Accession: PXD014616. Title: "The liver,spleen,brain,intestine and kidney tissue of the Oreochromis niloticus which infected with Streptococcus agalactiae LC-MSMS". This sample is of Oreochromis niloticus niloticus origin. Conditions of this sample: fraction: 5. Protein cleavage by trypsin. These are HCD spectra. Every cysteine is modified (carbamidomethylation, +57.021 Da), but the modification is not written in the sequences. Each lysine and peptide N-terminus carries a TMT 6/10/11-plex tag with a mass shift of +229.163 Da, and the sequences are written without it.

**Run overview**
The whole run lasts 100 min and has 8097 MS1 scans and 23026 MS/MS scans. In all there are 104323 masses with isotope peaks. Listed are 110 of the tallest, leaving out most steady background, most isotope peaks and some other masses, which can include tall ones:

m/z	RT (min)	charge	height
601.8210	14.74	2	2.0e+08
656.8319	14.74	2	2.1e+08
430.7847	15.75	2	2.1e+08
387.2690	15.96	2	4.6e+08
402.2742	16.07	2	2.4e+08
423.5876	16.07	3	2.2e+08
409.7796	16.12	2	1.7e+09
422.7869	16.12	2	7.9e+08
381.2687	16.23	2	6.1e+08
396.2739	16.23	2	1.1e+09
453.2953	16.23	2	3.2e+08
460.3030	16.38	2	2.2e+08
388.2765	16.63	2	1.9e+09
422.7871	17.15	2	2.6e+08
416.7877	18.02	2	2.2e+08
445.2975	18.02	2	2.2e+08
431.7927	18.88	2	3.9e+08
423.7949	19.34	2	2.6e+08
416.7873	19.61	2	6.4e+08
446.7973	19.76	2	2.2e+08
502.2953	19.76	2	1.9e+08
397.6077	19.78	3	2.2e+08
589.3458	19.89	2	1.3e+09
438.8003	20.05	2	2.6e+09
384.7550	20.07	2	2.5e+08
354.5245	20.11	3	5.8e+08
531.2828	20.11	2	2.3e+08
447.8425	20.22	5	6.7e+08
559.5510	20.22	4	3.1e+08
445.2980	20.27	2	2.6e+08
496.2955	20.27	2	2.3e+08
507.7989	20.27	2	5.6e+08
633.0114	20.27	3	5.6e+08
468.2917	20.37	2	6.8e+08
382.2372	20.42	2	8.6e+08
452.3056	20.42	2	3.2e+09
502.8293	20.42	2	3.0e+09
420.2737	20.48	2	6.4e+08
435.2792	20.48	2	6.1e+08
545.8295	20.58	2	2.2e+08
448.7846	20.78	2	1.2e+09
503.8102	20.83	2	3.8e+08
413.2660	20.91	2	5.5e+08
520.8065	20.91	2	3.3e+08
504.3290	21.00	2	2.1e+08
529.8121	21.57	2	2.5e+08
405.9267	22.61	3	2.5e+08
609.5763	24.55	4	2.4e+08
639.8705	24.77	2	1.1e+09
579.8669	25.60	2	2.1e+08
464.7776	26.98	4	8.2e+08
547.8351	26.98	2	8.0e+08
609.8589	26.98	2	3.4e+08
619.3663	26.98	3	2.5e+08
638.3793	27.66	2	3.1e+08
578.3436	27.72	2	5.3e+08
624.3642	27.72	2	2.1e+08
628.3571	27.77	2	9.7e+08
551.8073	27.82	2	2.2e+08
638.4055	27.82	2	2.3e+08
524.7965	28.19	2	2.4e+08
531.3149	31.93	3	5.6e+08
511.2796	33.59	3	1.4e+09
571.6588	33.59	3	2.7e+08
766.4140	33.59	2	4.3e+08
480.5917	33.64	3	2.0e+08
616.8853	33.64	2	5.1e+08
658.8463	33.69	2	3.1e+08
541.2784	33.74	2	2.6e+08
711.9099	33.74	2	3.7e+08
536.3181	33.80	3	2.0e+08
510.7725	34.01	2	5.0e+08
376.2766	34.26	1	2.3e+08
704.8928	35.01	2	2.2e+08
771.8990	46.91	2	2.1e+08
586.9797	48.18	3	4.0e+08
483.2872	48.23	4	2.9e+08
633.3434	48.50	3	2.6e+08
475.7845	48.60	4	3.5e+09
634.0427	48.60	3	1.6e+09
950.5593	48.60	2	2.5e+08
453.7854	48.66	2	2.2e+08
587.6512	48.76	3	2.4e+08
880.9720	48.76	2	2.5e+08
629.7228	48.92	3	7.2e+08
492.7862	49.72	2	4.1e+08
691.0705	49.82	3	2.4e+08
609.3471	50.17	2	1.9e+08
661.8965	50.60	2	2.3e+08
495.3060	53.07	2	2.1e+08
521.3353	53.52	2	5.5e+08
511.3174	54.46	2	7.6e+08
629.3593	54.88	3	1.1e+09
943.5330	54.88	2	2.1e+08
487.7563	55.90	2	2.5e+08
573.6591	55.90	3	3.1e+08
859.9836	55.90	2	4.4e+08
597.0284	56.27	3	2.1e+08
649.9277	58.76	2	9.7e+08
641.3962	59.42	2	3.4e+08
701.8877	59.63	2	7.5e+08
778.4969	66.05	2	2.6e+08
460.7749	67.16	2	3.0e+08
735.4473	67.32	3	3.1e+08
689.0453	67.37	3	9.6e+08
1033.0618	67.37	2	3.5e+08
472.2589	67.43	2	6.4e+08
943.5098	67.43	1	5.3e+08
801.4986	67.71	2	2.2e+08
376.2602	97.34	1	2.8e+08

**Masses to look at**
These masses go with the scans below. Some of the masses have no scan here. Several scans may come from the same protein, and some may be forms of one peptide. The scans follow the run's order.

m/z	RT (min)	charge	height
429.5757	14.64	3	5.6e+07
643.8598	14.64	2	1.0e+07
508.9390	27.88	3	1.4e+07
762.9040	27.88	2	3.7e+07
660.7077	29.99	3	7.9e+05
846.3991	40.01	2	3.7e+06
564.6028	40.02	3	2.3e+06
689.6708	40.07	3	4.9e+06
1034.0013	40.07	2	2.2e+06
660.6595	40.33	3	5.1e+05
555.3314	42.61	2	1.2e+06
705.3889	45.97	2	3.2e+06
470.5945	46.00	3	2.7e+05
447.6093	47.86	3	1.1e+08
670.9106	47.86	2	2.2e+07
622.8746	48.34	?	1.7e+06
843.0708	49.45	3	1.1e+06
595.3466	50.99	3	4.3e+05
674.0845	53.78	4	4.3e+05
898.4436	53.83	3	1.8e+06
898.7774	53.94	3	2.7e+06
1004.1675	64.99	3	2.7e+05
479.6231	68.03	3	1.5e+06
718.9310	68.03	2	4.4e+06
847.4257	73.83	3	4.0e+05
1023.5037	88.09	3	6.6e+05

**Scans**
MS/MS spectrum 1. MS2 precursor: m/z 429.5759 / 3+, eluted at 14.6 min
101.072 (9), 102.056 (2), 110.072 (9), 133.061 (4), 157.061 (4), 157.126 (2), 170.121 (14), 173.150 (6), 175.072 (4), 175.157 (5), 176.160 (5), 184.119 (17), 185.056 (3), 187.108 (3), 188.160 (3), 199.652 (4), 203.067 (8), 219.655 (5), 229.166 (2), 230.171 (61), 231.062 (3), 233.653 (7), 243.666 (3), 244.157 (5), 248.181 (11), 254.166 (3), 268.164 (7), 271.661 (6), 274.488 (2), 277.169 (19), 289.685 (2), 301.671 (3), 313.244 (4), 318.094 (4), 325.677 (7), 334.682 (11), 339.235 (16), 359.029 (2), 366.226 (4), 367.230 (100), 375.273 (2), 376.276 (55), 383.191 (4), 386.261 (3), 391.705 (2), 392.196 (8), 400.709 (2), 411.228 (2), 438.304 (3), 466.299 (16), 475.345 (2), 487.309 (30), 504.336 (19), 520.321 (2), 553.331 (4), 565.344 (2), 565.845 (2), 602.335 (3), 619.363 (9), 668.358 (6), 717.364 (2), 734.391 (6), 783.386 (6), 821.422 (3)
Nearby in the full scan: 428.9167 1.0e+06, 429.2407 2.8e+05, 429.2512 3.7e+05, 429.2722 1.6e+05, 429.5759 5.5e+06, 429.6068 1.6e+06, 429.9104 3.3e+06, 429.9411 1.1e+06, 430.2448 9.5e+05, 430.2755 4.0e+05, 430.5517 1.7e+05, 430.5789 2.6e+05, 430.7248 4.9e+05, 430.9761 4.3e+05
Identified fragments: 376.276 y1, 504.336 y2, 619.363 y3, 734.391 y4, 821.422 y5, 367.230 b1, 184.119 b1++, 466.299 b2, 233.653 b2++, 553.331 b3, 277.169 b3++, 668.358 b4, 334.682 b4++, 783.386 b5, 392.196 b5++, 487.309 y2-NH3, 244.157 y2-NH3++, 602.335 y3-NH3, 301.671 y3-NH3++, 717.364 y4-NH3, 268.164 b3-H2O++, 325.677 b4-H2O++, 383.191 b5-H2O++, 339.235 a1, 438.304 a2, 175.072 int SD-CO, 185.056 int SD-H2O, 187.108 int VS, 203.067 int SD, 231.062 int DD, 318.094 int SDD, 101.072 imm. Q, 110.072 imm. H, 230.171 intact tag
Interpretation: HVSDDQK
Confidence in the match: high, 99%
Also possible: none

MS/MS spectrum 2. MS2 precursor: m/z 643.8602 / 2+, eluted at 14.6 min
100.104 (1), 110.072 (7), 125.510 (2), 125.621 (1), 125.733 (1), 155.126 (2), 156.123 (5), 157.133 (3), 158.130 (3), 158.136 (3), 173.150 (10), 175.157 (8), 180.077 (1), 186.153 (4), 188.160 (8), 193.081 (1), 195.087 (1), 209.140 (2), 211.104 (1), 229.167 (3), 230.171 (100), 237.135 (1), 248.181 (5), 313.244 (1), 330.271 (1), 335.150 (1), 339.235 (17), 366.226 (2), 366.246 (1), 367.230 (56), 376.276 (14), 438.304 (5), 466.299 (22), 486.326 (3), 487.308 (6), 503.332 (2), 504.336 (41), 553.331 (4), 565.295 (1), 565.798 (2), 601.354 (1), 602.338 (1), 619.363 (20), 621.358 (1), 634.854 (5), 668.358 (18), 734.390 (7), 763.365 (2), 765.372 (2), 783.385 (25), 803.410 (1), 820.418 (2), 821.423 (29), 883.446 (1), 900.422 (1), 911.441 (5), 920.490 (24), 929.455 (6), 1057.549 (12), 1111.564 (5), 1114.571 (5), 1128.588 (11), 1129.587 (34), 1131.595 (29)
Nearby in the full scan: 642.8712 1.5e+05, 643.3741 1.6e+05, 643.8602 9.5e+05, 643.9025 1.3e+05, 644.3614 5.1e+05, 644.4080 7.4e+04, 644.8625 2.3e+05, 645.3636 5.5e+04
The same neutral mass as scan 1, at another charge and at about the same time. The peaks in common include that scan's b3, b4, b5, y1, y2, y3, y4 and y5.
Identified fragments: 376.276 y1, 504.336 y2, 619.363 y3, 734.390 y4, 821.423 y5, 920.490 y6, 367.230 b1, 466.299 b2, 553.331 b3, 668.358 b4, 783.385 b5, 911.441 b6, 486.326 y2-H2O, 487.308 y2-NH3, 601.354 y3-H2O, 602.338 y3-NH3, 803.410 y5-H2O, 765.372 b5-H2O, 339.235 a1, 438.304 a2, 883.446 a6, 634.854 p-H2O++, 110.072 imm. H, 230.171 intact tag
Interpretation: HVSDDQK
Confidence in the match: high, 99%
Also possible: none

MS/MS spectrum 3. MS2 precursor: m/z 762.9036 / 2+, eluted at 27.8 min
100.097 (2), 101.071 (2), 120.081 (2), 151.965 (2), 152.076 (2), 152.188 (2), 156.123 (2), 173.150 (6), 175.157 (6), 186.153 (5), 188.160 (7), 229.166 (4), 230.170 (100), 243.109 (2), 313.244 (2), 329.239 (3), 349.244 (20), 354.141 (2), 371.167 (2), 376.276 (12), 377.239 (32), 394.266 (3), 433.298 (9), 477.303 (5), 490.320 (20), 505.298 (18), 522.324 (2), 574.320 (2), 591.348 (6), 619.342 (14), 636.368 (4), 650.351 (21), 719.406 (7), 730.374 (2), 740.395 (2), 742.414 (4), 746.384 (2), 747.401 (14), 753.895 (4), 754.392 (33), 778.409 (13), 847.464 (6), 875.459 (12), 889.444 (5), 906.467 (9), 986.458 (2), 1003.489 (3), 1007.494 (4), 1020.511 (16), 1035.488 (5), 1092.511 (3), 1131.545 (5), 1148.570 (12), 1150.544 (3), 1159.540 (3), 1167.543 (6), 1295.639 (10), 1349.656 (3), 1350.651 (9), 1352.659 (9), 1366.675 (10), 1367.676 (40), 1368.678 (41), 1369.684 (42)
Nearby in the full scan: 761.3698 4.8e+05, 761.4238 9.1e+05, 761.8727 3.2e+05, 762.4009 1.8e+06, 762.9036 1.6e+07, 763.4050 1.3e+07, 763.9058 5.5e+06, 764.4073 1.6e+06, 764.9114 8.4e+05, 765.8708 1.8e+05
Identified fragments: 376.276 y1, 433.298 y2, 490.320 y3, 650.351 y4, 778.409 y5, 906.467 y6, 1020.511 y7, 1148.570 y8, 377.239 b1, 505.298 b2, 619.342 b3, 747.401 b4, 875.459 b5, 1035.488 b6, 1092.511 b7, 889.444 y6-NH3, 1003.489 y7-NH3, 1131.545 y8-NH3, 730.374 b4-NH3, 349.244 a1, 477.303 a2, 591.348 a3, 719.406 a4, 847.464 a5, 1007.494 a6, 753.895 p-H2O++, 754.392 p-NH3++, 243.109 int QN, 371.167 int QNQ, 101.071 imm. Q, 120.081 imm. F, 230.170 intact tag
Interpretation: FQNQQCGGK
Confidence in the match: high, 99%
Also possible: none

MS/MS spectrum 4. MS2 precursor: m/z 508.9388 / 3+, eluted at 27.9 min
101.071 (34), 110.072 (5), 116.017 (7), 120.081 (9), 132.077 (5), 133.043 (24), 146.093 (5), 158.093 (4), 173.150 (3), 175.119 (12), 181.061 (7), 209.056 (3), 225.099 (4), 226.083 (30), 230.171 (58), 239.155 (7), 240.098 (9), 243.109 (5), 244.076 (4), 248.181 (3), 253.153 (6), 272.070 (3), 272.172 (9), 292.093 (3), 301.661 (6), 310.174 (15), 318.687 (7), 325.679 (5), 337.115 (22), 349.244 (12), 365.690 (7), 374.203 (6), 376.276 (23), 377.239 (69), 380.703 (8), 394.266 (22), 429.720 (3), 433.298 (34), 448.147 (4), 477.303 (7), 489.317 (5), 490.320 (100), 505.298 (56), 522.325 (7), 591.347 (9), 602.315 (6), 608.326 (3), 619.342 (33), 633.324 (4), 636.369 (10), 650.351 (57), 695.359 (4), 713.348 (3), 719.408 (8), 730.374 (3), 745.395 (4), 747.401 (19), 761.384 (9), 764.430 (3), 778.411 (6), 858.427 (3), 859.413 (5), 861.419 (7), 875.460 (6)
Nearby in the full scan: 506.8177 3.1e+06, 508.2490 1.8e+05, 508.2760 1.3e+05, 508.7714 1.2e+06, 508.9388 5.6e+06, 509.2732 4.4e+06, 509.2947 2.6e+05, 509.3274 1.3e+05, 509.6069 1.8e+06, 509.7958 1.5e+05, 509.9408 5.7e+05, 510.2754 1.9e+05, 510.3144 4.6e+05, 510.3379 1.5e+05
Same neutral mass as scan 3, in a different charge state and at about the same time. The peaks in common include scan 3's b3, b4, b5, y1, y2, y3, y4 and y5.
Identified fragments: 376.276 y1, 433.298 y2, 490.320 y3, 650.351 y4, 325.679 y4++, 778.411 y5, 377.239 b1, 505.298 b2, 619.342 b3, 747.401 b4, 875.460 b5, 633.324 y4-NH3, 761.384 y5-NH3, 602.315 b3-NH3, 730.374 b4-NH3, 858.427 b5-NH3, 349.244 a1, 477.303 a2, 591.347 a3, 719.408 a4, 243.109 int QN, 101.071 imm. Q, 120.081 imm. F, 133.043 imm. C(cam), 230.171 intact tag
Interpretation: FQNQQCGGK
Confidence in the match: high, 99%
Also possible: none

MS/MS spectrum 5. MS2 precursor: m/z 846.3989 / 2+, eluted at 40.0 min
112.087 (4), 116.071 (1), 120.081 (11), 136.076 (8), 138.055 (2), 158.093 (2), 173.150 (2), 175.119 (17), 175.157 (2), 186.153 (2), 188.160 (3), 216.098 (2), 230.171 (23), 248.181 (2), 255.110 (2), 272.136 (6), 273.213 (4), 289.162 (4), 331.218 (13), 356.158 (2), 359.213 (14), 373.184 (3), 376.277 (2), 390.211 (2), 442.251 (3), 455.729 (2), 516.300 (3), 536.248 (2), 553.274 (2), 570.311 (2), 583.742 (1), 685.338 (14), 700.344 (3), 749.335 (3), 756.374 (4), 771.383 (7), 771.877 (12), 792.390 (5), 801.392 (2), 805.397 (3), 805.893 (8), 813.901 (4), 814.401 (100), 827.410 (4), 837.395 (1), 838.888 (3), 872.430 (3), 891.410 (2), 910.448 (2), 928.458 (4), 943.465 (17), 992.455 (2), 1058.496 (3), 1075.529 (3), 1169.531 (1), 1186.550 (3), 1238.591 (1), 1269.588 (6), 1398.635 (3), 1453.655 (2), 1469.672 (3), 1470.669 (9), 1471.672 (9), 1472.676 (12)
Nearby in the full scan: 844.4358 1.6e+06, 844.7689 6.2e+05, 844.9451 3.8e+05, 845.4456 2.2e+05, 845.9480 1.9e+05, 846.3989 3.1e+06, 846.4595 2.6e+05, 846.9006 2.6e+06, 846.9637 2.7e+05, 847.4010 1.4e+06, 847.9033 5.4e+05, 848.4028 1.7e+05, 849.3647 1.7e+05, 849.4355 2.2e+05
Identified fragments: 175.119 y1, 289.162 y2, 390.211 y3, 553.274 y4, 700.344 y5, 801.392 y6, 872.430 y7, 943.465 y8, 1058.496 y9, 1186.550 y10, 359.213 b1, 749.335 b4, 891.410 b6, 992.455 b7, 158.093 y1-NH3, 272.136 y2-NH3, 373.184 y3-NH3, 536.248 y4-NH3, 1169.531 y10-NH3, 1269.588 y11-CH4SO, 442.251 b2-CH4SO, 570.311 b3-CH4SO, 685.338 b4-CH4SO, 756.374 b5-CH4SO, 827.410 b6-CH4SO, 928.458 b7-CH4SO, 1075.529 b8-CH4SO, 1238.591 b9-CH4SO, 331.218 a1, 814.401 p-CH4SO++, 837.395 p-H2O++, 112.087 imm. R-NH3, 120.081 imm. F, 136.076 imm. Y, 230.171 intact tag
Interpretation: EM[Oxidation]QDAATFYTNR
Confidence in the match: high, 99%
Also possible: none

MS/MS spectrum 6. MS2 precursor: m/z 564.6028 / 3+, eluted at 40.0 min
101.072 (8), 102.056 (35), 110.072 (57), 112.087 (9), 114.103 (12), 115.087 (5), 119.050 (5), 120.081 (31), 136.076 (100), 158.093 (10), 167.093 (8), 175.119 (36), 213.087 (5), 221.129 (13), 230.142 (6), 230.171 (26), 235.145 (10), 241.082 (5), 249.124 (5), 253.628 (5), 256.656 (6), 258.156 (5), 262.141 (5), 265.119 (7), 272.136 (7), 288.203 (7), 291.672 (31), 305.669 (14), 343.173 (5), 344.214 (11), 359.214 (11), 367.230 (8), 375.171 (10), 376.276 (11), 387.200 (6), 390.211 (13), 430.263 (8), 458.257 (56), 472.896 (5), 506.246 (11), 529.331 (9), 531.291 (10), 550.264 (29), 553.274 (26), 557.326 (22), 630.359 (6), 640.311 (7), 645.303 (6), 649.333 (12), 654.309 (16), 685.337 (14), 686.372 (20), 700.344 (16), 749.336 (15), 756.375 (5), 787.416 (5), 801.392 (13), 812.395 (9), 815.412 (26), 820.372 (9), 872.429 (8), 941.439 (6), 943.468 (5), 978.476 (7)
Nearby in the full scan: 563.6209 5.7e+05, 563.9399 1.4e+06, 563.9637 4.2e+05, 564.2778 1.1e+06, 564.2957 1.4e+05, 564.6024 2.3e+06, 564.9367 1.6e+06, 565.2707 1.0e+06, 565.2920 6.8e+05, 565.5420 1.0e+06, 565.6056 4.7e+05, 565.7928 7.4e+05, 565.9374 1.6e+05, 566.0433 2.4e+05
Same neutral mass as scan 5, at another charge and at about the same time. The peaks in common include that scan's b4, y1, y3, y4, y5, y6, y7 and y8.
Identified fragments: 175.119 y1, 390.211 y3, 553.274 y4, 700.344 y5, 801.392 y6, 872.429 y7, 943.468 y8, 359.214 b1, 506.246 b2, 749.336 b4, 820.372 b5, 158.093 y1-NH3, 272.136 y2-NH3, 685.337 b4-CH4SO, 756.375 b5-CH4SO, 101.072 imm. Q, 102.056 imm. E, 112.087 imm. R-NH3, 120.081 imm. F, 136.076 imm. Y, 230.171 intact tag
Interpretation: EM[Oxidation]QDAATFYTNR
Confidence in the match: high, 99%
Also possible: none

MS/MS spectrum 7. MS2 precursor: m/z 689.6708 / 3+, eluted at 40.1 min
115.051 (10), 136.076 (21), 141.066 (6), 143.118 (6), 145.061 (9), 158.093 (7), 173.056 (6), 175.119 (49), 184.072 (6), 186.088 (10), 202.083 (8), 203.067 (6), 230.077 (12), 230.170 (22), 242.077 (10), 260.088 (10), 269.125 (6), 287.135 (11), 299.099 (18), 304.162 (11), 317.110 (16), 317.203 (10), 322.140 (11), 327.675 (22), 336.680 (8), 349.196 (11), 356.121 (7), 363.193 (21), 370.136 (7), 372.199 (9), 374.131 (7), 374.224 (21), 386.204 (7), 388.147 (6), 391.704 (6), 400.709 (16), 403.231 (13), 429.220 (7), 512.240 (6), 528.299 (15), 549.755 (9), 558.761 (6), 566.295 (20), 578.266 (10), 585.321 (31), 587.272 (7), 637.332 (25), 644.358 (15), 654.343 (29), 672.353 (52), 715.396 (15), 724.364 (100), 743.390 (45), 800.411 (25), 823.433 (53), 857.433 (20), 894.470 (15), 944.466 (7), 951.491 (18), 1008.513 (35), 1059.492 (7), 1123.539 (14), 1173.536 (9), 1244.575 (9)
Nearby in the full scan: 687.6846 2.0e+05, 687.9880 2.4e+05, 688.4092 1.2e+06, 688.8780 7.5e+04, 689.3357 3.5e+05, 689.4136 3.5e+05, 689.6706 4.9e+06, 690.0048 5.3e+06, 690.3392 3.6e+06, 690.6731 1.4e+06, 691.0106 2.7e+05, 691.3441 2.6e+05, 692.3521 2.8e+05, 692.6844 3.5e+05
Identified fragments: 175.119 y1, 304.162 y2, 403.231 y3, 566.295 y4, 637.332 y5, 724.364 y6, 823.433 y7, 894.470 y8, 951.491 y9, 1008.513 y10, 1123.539 y11, 317.203 b1, 374.224 b2, 528.299 b4, 585.321 b5, 672.353 b6, 743.390 b7, 800.411 b8, 857.433 b9, 944.466 b10, 1059.492 b11, 1173.536 b13, 1244.575 b14, 158.093 y1-NH3, 287.135 y2-NH3, 386.204 y3-NH3, 654.343 b6-H2O, 644.358 a6, 715.396 a7, 115.051 int GG, 145.061 int GS, 173.056 int DG, 184.072 int GGS-H2O, 186.088 int AGG, 202.083 int GGS, 203.067 int SD, 230.077 int DGG, 242.077 int GSD-H2O, 260.088 int GSD, 269.125 int GPGG, 317.110 int GGSD, 322.140 int SAY, 136.076 imm. Y, 230.170 intact tag
Interpretation: SGPGGSAGGSDGGAVSAYVER
Confidence in the match: high, 99%
Also possible: none

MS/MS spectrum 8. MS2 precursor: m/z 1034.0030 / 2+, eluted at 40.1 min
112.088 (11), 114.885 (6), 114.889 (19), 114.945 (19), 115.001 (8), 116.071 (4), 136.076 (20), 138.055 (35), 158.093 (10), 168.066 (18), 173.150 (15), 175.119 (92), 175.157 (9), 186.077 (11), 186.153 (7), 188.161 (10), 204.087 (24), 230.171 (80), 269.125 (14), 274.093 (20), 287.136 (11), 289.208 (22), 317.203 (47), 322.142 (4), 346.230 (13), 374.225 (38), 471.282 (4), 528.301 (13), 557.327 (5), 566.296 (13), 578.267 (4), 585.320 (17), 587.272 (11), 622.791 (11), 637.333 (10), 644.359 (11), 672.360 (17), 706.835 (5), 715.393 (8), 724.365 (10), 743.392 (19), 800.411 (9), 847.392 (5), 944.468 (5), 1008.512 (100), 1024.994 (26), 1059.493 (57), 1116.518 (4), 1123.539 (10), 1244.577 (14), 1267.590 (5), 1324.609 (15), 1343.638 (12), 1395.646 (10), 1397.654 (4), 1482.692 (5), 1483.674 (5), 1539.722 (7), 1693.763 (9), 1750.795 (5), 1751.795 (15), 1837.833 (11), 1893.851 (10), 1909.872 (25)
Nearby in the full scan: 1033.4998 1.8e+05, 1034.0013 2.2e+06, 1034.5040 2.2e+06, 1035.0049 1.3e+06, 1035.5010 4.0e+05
Same neutral mass as scan 7, in a different charge state and at about the same time. Shared peaks include scan 7's b11, b14, y1, y4, y5, y6, y10 and y11.
Identified fragments: 175.119 y1, 566.296 y4, 637.333 y5, 724.365 y6, 1008.512 y10, 1123.539 y11, 1267.590 y13, 1324.609 y14, 1395.646 y15, 1482.692 y16, 1539.722 y17, 1693.763 y19, 847.392 y19++, 1750.795 y20, 317.203 b1, 374.225 b2, 471.282 b3, 528.301 b4, 585.320 b5, 672.360 b6, 743.392 b7, 800.411 b8, 944.468 b10, 1059.493 b11, 1116.518 b12, 1244.577 b14, 1343.638 b15, 158.093 y1-NH3, 287.136 y2-NH3, 289.208 a1, 346.230 a2, 557.327 a5, 644.359 a6, 715.393 a7, 1024.994 p-H2O++, 269.125 int GPGG, 322.142 int SAY, 112.088 imm. R-NH3, 136.076 imm. Y, 230.171 intact tag
Interpretation: SGPGGSAGGSDGGAVSAYVER
Confidence in the match: high, 99%
Also possible: none

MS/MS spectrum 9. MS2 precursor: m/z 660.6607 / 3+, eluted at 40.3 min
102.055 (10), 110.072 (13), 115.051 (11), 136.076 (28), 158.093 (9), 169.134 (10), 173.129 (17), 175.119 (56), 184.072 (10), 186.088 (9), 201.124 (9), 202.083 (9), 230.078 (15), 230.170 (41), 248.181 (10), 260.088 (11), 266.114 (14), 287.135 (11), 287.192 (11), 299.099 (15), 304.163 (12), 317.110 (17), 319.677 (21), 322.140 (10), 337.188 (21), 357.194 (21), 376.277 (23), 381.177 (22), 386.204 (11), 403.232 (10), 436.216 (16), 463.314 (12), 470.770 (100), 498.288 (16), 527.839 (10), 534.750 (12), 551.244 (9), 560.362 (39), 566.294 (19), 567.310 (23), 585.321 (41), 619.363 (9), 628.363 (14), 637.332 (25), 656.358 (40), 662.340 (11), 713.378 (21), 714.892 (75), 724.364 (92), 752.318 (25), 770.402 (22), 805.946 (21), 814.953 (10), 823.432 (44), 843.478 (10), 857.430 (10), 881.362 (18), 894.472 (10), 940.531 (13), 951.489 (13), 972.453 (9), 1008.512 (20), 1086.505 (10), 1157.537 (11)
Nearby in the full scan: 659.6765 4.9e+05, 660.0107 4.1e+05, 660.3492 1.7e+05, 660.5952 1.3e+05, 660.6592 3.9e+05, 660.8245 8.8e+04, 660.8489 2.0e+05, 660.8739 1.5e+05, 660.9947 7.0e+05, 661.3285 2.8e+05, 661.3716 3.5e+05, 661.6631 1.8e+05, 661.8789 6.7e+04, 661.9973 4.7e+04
Relative to scan 7, this peptide measures about 87.03 Da lighter. Recurring here: scan 7's y3, y4, y5, y6, y7, y8, y9 and y10. Moved by the same mass: scan 7's b2 to 287.192 (b1 here), b5 to 498.288 (b4 here), b6 to 585.321 (b5 here), b7 to 656.358 (b6 here), b8 to 713.378 (b7 here).
Identified fragments: 175.119 y1, 304.163 y2, 403.232 y3, 566.294 y4, 637.332 y5, 724.364 y6, 823.432 y7, 894.472 y8, 951.489 y9, 1008.512 y10, 287.192 b1, 498.288 b4, 585.321 b5, 656.358 b6, 713.378 b7, 770.402 b8, 857.430 b9, 972.453 b10, 1086.505 b12, 1157.537 b13, 158.093 y1-NH3, 287.135 y2-NH3, 386.204 y3-NH3, 567.310 b5-H2O, 628.363 a6, 115.051 int GG, 184.072 int GGS-H2O, 186.088 int AGG, 202.083 int GGS, 230.078 int DGG, 260.088 int GSD, 317.110 int GGSD, 322.140 int SAY, 102.055 imm. E, 136.076 imm. Y, 230.170 intact tag
Interpretation: GPGGSAGGSDGGAVSAYVER
Confidence in the match: high, 99%
Also possible: none

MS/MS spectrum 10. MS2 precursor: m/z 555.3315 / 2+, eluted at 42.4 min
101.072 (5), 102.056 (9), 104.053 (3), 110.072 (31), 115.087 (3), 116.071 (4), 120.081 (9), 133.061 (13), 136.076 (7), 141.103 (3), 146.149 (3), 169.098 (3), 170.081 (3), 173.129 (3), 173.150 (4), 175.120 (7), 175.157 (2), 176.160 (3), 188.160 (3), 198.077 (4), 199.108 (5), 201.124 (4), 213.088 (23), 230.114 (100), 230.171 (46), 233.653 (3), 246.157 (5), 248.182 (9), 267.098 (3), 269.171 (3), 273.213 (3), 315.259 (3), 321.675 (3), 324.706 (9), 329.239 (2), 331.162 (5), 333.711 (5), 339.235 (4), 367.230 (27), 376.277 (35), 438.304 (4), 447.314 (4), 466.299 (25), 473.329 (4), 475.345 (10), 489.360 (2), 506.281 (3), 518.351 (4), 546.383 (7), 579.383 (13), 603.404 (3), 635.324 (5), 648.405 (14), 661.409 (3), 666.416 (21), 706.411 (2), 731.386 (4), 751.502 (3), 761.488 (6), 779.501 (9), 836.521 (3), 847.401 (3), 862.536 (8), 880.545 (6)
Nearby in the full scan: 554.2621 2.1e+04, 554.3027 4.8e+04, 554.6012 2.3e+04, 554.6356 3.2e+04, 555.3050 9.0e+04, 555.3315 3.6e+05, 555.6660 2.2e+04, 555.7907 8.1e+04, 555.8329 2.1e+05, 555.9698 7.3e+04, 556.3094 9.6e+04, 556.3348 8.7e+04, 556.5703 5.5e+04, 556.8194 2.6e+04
Identified fragments: 133.061 y1, 230.114 y2, 331.162 y3, 367.230 b1, 466.299 b2, 579.383 b3, 666.416 b4, 333.711 b4++, 779.501 b5, 880.545 b6, 213.088 y2-NH3, 648.405 b4-H2O, 324.706 b4-H2O++, 761.488 b5-H2O, 862.536 b6-H2O, 339.235 a1, 438.304 a2, 751.502 a5, 173.129 int LS-CO, 199.108 int TP, 201.124 int LS, 110.072 imm. H, 230.171 intact tag
Interpretation: HVLSLTPN
Confidence in the match: high, 99%
Also possible: none

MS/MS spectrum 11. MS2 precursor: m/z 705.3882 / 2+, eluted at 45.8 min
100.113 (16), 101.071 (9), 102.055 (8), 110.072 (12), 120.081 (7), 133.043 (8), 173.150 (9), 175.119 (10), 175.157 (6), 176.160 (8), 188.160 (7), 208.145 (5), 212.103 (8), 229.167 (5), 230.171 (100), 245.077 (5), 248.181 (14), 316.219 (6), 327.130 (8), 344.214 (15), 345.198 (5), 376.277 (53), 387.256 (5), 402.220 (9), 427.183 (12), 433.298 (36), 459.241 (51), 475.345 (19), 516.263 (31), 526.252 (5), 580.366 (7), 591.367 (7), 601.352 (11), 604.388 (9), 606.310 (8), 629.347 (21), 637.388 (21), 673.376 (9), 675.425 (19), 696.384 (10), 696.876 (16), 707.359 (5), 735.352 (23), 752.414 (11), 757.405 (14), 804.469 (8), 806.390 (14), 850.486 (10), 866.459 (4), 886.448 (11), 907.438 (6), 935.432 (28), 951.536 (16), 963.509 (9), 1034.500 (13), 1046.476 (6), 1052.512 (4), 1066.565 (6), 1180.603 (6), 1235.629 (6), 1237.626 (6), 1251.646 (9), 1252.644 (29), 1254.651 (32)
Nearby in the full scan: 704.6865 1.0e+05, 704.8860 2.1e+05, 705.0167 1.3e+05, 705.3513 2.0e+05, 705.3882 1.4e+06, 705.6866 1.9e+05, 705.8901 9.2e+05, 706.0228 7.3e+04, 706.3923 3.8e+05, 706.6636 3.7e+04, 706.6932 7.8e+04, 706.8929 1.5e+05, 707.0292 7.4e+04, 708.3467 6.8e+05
Identified fragments: 376.277 y1, 475.345 y2, 604.388 y3, 675.425 y4, 804.469 y5, 951.536 y6, 1066.565 y7, 344.214 b1, 459.241 b2, 606.310 b3, 735.352 b4, 806.390 b5, 935.432 b6, 1034.500 b7, 316.219 a1, 707.359 a4, 907.438 a6, 696.384 p-H2O++, 696.876 p-NH3++, 102.055 imm. E, 120.081 imm. F, 230.171 intact tag
Interpretation: NDFEAEVK
Confidence in the match: high, 99%
Also possible: none

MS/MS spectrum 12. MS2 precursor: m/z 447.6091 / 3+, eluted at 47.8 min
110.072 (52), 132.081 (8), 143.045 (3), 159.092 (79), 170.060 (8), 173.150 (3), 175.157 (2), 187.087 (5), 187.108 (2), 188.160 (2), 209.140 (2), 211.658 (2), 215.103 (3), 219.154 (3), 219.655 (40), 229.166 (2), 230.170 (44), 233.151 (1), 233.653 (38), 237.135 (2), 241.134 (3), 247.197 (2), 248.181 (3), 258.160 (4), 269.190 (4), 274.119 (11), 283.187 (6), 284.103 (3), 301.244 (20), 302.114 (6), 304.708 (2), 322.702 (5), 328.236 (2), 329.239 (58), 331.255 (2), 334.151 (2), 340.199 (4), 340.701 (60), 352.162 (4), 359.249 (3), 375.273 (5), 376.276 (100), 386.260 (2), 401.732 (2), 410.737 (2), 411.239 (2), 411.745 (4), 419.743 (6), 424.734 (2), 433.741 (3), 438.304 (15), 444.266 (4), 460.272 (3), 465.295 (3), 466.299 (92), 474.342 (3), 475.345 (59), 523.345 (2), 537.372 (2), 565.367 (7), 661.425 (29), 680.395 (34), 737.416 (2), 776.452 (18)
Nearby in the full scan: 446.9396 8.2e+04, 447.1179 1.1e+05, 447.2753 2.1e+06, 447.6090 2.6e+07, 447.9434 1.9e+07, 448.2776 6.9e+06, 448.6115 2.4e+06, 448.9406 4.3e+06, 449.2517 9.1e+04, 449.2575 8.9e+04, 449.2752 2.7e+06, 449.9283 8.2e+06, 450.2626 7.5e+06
Identified fragments: 376.276 y1, 475.345 y2, 661.425 y3, 776.452 y4, 329.239 b1, 466.299 b2, 233.653 b2++, 565.367 b3, 283.187 b3++, 680.395 b4, 340.701 b4++, 433.741 b5++, 359.249 y1-NH3, 322.702 y3-NH3++, 424.734 b5-H2O++, 301.244 a1, 438.304 a2, 537.372 a3, 187.108 int VD-CO, 209.140 int HV-CO, 215.103 int VD, 237.135 int HV, 274.119 int DW-CO, 302.114 int DW, 352.162 int HVD, 110.072 imm. H, 159.092 imm. W, 230.170 intact tag
Interpretation: VHVDWVK
Confidence in the match: high, 99%
Also possible: none

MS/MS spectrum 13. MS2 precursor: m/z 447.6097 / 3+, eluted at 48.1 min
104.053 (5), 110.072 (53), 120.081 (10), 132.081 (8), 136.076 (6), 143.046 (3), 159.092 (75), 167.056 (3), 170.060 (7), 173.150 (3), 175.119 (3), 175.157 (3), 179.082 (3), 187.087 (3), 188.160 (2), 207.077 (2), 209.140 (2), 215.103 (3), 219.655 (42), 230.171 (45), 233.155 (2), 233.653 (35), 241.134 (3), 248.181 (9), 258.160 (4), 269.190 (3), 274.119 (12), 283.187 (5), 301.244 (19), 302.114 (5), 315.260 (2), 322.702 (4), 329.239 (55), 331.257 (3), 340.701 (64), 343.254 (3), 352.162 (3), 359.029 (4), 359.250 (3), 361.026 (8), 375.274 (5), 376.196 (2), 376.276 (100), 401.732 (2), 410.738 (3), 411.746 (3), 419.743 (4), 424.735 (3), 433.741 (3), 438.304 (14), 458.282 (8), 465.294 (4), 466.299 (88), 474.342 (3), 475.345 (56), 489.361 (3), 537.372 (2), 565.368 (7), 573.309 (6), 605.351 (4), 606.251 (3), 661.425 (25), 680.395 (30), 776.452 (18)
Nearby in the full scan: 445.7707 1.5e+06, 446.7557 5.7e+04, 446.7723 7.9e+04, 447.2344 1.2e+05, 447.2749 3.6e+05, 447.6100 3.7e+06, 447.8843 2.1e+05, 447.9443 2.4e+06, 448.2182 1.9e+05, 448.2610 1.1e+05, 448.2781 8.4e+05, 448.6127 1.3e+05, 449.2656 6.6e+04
Same precursor as scan 12 and at about the same time. Recurring here: scan 12's b3++, b4, b4++, b5++, y1, y2, y3 and y4.
Identified fragments: 376.276 y1, 475.345 y2, 661.425 y3, 776.452 y4, 329.239 b1, 466.299 b2, 233.653 b2++, 565.368 b3, 283.187 b3++, 680.395 b4, 340.701 b4++, 433.741 b5++, 359.250 y1-NH3, 322.702 y3-NH3++, 424.735 b5-H2O++, 301.244 a1, 438.304 a2, 537.372 a3, 215.103 int VD, 274.119 int DW-CO, 302.114 int DW, 352.162 int HVD, 110.072 imm. H, 159.092 imm. W, 230.171 intact tag
Interpretation: VHVDWVK
Confidence in the match: high, 99%
Also possible: none

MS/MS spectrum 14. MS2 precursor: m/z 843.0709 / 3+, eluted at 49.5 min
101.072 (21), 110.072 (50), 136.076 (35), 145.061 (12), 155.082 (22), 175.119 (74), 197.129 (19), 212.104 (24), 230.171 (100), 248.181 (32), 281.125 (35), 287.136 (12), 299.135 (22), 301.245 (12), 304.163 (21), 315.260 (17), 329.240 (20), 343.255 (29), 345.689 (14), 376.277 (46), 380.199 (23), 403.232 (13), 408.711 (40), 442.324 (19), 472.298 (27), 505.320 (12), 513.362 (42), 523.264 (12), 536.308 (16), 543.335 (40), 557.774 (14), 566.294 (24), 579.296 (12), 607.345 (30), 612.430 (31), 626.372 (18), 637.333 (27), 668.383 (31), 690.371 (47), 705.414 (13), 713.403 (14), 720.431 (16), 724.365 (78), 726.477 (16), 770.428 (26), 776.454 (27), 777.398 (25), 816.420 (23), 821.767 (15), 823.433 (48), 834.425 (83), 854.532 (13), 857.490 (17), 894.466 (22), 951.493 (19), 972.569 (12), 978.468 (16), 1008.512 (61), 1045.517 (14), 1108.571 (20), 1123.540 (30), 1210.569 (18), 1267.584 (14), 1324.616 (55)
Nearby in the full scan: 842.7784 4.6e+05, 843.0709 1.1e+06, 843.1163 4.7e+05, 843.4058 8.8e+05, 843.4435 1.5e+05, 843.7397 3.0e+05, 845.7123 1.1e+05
Relative to scan 8, this peptide measures about 460.20 Da heavier. The peaks in common include that scan's y1, y4, y5, y6, y10, y11, y13 and y14. Shifted by that mass: scan 8's b1 to 777.398 (b5 here), b2 to 834.425 (b6 here), b5 to 1045.517 (b9 here).
Identified fragments: 175.119 y1, 304.163 y2, 403.232 y3, 566.294 y4, 637.333 y5, 724.365 y6, 823.433 y7, 894.466 y8, 951.493 y9, 1008.512 y10, 1123.540 y11, 1210.569 y12, 1267.584 y13, 1324.616 y14, 343.255 b1, 472.298 b2, 543.335 b3, 690.371 b4, 777.398 b5, 834.425 b6, 1045.517 b9, 287.136 y2-NH3, 626.372 b4-CH4SO, 713.403 b5-CH4SO, 770.428 b6-CH4SO, 816.420 b6-H2O, 315.260 a1, 145.061 int SG, 155.082 int GP, 212.104 int GPG, 299.135 int SGPG, 136.076 imm. Y, 230.171 intact tag
Interpretation: LEAM[Oxidation]SGPGGSAGGSDGGAVSAYVER
Confidence in the match: high, 99%
Also possible: none

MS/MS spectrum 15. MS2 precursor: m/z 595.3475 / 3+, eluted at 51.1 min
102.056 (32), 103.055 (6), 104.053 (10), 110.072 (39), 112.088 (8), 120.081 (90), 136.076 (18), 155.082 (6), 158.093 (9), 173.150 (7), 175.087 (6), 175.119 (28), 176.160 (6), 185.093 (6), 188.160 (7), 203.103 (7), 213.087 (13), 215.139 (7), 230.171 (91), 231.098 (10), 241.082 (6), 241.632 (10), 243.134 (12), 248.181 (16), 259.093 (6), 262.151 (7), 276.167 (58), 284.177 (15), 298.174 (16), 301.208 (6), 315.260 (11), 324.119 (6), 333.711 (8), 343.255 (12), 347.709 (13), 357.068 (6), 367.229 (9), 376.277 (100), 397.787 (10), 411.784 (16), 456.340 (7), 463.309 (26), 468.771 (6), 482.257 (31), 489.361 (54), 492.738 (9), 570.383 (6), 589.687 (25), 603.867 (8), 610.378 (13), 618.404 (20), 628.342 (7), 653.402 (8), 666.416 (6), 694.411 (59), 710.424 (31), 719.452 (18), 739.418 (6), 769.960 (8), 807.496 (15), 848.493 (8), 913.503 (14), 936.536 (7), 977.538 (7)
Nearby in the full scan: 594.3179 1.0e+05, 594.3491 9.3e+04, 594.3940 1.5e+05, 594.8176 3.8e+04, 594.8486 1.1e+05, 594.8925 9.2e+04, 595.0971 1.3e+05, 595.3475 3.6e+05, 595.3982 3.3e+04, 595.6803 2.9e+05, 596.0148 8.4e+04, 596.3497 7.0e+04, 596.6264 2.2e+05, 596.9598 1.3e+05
Identified fragments: 376.277 y1, 489.361 y2, 618.404 y3, 719.452 y4, 848.493 y5, 977.538 y6, 367.229 b1, 482.257 b2, 241.632 b2++, 298.174 b3++, 694.411 b4, 347.709 b4++, 807.496 b5, 936.536 b6, 468.771 b6++, 666.416 a4, 102.056 imm. E, 110.072 imm. H, 230.171 intact tag
Interpretation: HDLVIEETELK
Confidence in the match: high, 99%
Also possible: none

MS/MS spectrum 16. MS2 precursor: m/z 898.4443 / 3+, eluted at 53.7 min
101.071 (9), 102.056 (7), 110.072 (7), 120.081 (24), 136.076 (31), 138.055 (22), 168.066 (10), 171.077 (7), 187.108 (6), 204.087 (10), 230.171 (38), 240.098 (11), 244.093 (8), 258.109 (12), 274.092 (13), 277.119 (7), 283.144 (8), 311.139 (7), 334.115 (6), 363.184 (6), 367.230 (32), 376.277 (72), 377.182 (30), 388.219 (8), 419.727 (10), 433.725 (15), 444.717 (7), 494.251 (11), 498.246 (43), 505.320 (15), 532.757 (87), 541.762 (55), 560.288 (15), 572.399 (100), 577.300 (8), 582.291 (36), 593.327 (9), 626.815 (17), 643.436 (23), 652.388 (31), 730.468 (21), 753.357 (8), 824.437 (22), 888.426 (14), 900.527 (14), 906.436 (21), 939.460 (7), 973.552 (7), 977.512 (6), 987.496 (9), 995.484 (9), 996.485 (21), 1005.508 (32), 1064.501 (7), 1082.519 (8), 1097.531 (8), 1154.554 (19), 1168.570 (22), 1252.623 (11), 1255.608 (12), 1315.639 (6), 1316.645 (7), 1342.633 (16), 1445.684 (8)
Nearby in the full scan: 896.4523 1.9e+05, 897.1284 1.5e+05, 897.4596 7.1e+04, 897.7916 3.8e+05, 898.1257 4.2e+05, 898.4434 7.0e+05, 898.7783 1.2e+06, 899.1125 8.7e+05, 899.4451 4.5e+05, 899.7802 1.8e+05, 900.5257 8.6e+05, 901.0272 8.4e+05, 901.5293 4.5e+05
Identified fragments: 376.277 y1, 505.320 y2, 652.388 y3, 824.437 y5, 939.460 y6, 996.485 y7, 1097.531 y8, 1154.554 y9, 1255.608 y10, 1342.633 y11, 367.230 b1, 593.327 b3, 753.357 b4, 377.182 b4++, 433.725 b5++, 995.484 b6, 498.246 b6++, 1082.519 b7, 541.762 b7++, 1252.623 b9, 626.815 b9++, 1064.501 b7-H2O, 532.757 b7-H2O++, 582.291 b8-H2O++, 187.108 int SV, 277.119 int FE, 102.056 imm. E, 110.072 imm. H, 120.081 imm. F, 230.171 intact tag
Interpretation: HPECLESVAVSTGTGDGDFEK
Confidence in the match: high, 99%
Also possible: none

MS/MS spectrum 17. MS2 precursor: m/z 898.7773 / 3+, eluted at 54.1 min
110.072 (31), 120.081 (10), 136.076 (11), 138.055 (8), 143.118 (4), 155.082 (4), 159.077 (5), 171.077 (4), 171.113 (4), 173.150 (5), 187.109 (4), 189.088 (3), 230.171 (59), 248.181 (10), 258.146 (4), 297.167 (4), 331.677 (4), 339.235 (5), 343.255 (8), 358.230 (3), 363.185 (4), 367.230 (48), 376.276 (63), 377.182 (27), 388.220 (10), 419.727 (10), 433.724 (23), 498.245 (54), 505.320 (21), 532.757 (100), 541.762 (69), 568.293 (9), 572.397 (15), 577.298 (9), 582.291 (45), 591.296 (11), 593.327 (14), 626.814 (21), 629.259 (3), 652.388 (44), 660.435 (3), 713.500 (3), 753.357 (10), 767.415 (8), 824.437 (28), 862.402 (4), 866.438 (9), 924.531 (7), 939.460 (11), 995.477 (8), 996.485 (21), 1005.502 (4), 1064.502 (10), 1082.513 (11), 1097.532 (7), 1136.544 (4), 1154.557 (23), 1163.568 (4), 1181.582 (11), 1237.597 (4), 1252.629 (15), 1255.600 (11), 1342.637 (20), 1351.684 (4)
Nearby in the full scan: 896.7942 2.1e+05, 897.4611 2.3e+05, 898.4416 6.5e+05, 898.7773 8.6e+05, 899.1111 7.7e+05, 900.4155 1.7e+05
Identified fragments: 376.276 y1, 505.320 y2, 652.388 y3, 767.415 y4, 824.437 y5, 939.460 y6, 996.485 y7, 1097.532 y8, 1154.557 y9, 1255.600 y10, 1342.637 y11, 367.230 b1, 593.327 b3, 297.167 b3++, 753.357 b4, 377.182 b4++, 866.438 b5, 433.724 b5++, 995.477 b6, 498.245 b6++, 1082.513 b7, 541.762 b7++, 1181.582 b8, 591.296 b8++, 1252.629 b9, 626.814 b9++, 1351.684 b10, 1136.544 y9-H2O, 1237.597 y10-H2O, 1064.502 b7-H2O, 532.757 b7-H2O++, 1163.568 b8-H2O, 582.291 b8-H2O++, 339.235 a1, 143.118 int VA-CO, 159.077 int TG, 171.077 int ST-H2O, 171.113 int VA, 187.109 int SV, 189.088 int ST, 258.146 int SVA, 629.259 int PECLE, 110.072 imm. H, 120.081 imm. F, 230.171 intact tag
Interpretation: HPECLESVAVSTGTGDGDFEK via the M+1 peak
Confidence in the match: high, 99%
Also possible: none

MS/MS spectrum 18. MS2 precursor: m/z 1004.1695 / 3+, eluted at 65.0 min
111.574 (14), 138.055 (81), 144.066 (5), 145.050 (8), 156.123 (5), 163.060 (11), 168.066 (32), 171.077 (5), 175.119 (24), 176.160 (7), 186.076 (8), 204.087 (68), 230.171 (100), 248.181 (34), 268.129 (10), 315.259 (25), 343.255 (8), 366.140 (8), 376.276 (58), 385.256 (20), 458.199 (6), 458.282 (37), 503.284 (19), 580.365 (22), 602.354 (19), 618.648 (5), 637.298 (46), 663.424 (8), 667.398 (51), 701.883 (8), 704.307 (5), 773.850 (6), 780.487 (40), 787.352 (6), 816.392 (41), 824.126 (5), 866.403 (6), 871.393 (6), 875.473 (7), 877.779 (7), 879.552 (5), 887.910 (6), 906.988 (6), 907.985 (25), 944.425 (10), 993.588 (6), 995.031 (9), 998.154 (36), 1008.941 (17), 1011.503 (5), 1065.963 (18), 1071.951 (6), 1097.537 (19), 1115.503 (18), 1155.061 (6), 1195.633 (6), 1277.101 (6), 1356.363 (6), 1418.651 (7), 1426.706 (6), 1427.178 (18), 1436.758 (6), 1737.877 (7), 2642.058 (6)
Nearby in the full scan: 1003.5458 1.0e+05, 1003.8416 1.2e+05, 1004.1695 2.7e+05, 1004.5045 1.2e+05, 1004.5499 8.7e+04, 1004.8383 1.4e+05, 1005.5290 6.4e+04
Identified fragments: 376.276 y1, 580.365 y3, 667.398 y4, 780.487 y5, 879.552 y6, 993.588 y7, 1097.537 y18++, 1155.061 y19++, 343.255 b1, 458.282 b2, 816.392 b5, 637.298 b9++, 787.352 b12++, 944.425 b15++, 1008.941 b16++, 1065.963 b17++, 1115.503 b18++, 1011.503 b7-H2O, 871.393 b14-H2O++, 315.259 a1, 998.154 p-NH3+++, 458.199 int EN[Deamidated]GR, 230.171 intact tag
Interpretation: IDNEN[Deamidated]GREDGNESVQENVLSGFK via the M+1 peak
Confidence in the match: fairly high, 90%
Also possible: none

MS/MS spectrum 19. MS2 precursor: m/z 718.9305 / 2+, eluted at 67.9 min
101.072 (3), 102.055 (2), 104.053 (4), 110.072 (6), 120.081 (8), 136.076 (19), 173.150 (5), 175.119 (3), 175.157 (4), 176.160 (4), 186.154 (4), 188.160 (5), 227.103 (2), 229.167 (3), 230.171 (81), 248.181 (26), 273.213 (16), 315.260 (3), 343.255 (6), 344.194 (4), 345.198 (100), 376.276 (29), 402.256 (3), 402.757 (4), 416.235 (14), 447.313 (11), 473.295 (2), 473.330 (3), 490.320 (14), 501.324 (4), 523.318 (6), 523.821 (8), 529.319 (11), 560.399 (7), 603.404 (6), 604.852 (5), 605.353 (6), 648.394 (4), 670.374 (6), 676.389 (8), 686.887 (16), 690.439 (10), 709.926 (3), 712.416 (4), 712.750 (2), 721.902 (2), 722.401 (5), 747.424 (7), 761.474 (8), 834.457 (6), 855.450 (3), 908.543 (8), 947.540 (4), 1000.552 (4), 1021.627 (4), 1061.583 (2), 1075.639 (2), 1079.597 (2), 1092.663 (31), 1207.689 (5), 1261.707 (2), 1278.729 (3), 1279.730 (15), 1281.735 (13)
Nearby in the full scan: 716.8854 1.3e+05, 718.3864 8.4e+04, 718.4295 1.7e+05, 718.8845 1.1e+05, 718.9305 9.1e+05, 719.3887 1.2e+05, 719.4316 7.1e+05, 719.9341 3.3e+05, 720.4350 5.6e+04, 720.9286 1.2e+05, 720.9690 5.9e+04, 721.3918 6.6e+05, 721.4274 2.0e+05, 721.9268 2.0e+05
Identified fragments: 376.276 y1, 490.320 y2, 603.404 y3, 690.439 y4, 761.474 y5, 908.543 y6, 1021.627 y7, 1092.663 y8, 345.198 b1, 416.235 b2, 529.319 b3, 676.389 b4, 747.424 b5, 834.457 b6, 947.540 b7, 1061.583 b8, 473.295 y2-NH3, 1075.639 y8-NH3, 501.324 a3, 648.394 a4, 709.926 p-H2O++, 120.081 imm. F, 230.171 intact tag
Interpretation: N[Deamidated]ALFASLNK
Confidence in the match: high, 99%
Also possible: none

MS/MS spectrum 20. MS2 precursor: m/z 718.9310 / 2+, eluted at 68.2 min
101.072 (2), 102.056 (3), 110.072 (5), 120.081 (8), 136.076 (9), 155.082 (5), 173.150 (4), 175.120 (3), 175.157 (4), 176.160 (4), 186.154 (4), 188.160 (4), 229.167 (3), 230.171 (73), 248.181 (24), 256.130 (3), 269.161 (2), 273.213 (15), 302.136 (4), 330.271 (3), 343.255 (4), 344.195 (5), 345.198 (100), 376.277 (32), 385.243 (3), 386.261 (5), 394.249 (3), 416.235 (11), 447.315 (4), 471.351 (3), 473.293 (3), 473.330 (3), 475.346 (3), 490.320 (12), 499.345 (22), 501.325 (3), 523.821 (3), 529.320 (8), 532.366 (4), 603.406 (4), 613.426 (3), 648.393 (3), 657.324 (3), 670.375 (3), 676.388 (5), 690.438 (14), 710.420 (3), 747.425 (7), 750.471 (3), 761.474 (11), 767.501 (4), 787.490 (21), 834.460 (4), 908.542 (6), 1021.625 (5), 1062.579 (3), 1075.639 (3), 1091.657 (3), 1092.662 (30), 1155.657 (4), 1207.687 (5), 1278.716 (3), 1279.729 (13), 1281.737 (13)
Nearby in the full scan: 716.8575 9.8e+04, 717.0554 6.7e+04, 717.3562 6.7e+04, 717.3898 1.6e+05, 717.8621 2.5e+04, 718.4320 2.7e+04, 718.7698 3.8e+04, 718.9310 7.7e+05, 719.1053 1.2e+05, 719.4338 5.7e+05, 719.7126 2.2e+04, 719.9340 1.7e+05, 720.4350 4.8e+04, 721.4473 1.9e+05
The same precursor as scan 19 and at about the same time. Shared peaks include that scan's y1, y2, y3, y4, y5, y6, y7 and y8.
Identified fragments: 376.277 y1, 490.320 y2, 603.406 y3, 690.438 y4, 761.474 y5, 908.542 y6, 1021.625 y7, 1092.662 y8, 345.198 b1, 416.235 b2, 529.320 b3, 676.388 b4, 747.425 b5, 834.460 b6, 473.293 y2-NH3, 1075.639 y8-NH3, 501.325 a3, 648.393 a4, 710.420 p-NH3++, 120.081 imm. F, 230.171 intact tag
Interpretation: N[Deamidated]ALFASLNK
Confidence in the match: high, 99%
Also possible: none

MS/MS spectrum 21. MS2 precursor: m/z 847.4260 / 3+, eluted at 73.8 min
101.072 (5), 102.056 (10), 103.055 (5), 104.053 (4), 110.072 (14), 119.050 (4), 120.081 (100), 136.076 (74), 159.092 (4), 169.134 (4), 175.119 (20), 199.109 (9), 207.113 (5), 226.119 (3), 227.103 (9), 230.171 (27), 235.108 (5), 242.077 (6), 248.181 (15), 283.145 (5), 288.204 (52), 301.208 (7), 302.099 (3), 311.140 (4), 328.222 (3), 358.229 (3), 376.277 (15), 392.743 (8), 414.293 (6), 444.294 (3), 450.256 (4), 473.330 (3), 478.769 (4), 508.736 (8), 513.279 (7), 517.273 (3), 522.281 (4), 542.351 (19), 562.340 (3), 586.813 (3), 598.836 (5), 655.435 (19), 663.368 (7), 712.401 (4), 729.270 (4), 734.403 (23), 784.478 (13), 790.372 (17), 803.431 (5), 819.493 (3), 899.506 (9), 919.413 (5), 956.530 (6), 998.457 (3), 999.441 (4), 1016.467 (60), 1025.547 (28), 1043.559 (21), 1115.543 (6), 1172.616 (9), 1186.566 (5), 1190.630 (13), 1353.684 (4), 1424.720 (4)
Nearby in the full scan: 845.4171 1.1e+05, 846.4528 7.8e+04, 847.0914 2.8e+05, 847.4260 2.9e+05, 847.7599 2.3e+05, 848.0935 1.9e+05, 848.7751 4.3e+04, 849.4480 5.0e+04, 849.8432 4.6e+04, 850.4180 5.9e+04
Identified fragments: 175.119 y1, 288.204 y2, 517.273 y4, 790.372 y7, 919.413 y8, 1016.467 y9, 508.736 y9++, 1115.543 y10, 1186.566 y11, 301.208 b1, 414.293 b2, 542.351 b3, 655.435 b4, 784.478 b5, 899.506 b6, 956.530 b7, 1043.559 b8, 1190.630 b9, 1353.684 b10, 1424.720 b11, 998.457 y9-H2O, 1025.547 b8-H2O, 1172.616 b9-H2O, 199.109 int PE-CO, 207.113 int SF-CO, 227.103 int PE, 235.108 int SF, 283.145 int FY-CO, 302.099 int EDG, 311.140 int FY, 101.072 imm. Q, 102.056 imm. E, 120.081 imm. F, 136.076 imm. Y, 230.171 intact tag
Interpretation: ALQLEDGSFYAVPEGSENDIR via the M+1 peak
Confidence in the match: high, 99%
Also possible: none

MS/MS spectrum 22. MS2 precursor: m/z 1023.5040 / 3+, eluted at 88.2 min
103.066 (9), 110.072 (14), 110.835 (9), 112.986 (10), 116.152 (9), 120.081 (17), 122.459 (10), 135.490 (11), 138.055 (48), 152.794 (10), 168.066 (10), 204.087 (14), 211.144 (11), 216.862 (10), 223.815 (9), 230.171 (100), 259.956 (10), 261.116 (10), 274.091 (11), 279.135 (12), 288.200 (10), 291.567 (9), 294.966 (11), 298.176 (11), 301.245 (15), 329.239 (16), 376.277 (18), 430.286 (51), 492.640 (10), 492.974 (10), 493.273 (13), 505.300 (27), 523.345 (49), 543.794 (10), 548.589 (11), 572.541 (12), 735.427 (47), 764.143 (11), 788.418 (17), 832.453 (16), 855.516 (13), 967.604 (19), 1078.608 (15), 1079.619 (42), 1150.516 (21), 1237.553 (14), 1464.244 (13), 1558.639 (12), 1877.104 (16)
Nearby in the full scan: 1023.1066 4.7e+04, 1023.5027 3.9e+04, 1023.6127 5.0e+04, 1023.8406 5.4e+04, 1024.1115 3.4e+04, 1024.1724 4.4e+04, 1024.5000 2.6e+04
Identified fragments: no assignments
Interpretation: unassigned

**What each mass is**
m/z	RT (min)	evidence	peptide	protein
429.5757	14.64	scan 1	HVSDDQK	CAP1
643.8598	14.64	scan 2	HVSDDQK	CAP1
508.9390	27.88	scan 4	FQNQQCGGK	Integrin beta (A0A669EFI1)
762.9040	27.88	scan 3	FQNQQCGGK	Integrin beta (A0A669EFI1)
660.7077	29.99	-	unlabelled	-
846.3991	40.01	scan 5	EM[Oxidation]QDAATFYTNR	CAP1
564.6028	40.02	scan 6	EM[Oxidation]QDAATFYTNR	CAP1
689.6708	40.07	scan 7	SGPGGSAGGSDGGAVSAYVER	CAP1
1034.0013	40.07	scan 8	SGPGGSAGGSDGGAVSAYVER	CAP1
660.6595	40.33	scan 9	GPGGSAGGSDGGAVSAYVER	CAP1
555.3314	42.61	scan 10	HVLSLTPN	Integrin beta (A0A669EFI1)
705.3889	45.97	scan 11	NDFEAEVK	Integrin beta (A0A669EFI1)
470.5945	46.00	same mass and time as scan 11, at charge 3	NDFEAEVK	Integrin beta (A0A669EFI1)
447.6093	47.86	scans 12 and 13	VHVDWVK	CAP1
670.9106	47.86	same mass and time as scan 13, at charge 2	VHVDWVK	CAP1
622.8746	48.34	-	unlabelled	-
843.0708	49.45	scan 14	LEAM[Oxidation]SGPGGSAGGSDGGAVSAYVER	CAP1
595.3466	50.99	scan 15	HDLVIEETELK	a variant or close relative of CAP1
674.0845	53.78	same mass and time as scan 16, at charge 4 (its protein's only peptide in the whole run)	HPECLESVAVSTGTGDGDFEK	GMPR2 (rests on one peptide)
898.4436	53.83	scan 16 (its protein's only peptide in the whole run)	HPECLESVAVSTGTGDGDFEK	GMPR2 (rests on one peptide)
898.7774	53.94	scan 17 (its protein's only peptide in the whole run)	HPECLESVAVSTGTGDGDFEK via the M+1 peak	GMPR2 (rests on one peptide)
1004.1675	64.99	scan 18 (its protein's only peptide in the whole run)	IDNEN[Deamidated]GREDGNESVQENVLSGFK via the M+1 peak	DCPS (rests on one peptide)
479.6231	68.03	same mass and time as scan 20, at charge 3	N[Deamidated]ALFASLNK	CAP1
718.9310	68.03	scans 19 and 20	N[Deamidated]ALFASLNK	CAP1
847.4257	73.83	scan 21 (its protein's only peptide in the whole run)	ALQLEDGSFYAVPEGSENDIR via the M+1 peak	PGGT1B (rests on one peptide)
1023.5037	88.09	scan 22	unlabelled	-

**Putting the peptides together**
- Scans 1, 2, 5, 6, 7, 8, 9, 12, 13, 14, 15, 19 and 20: 8 peptides of Adenylyl cyclase-associated protein (CAP1, I3K7S3) or of its close relatives.
- Scans 3, 4, 10 and 11: 3 peptides of Integrin beta (LOC100703476, A0A669EFI1). These scans cover residues 220-227, 229-236 and 558-566 of its 798 residues.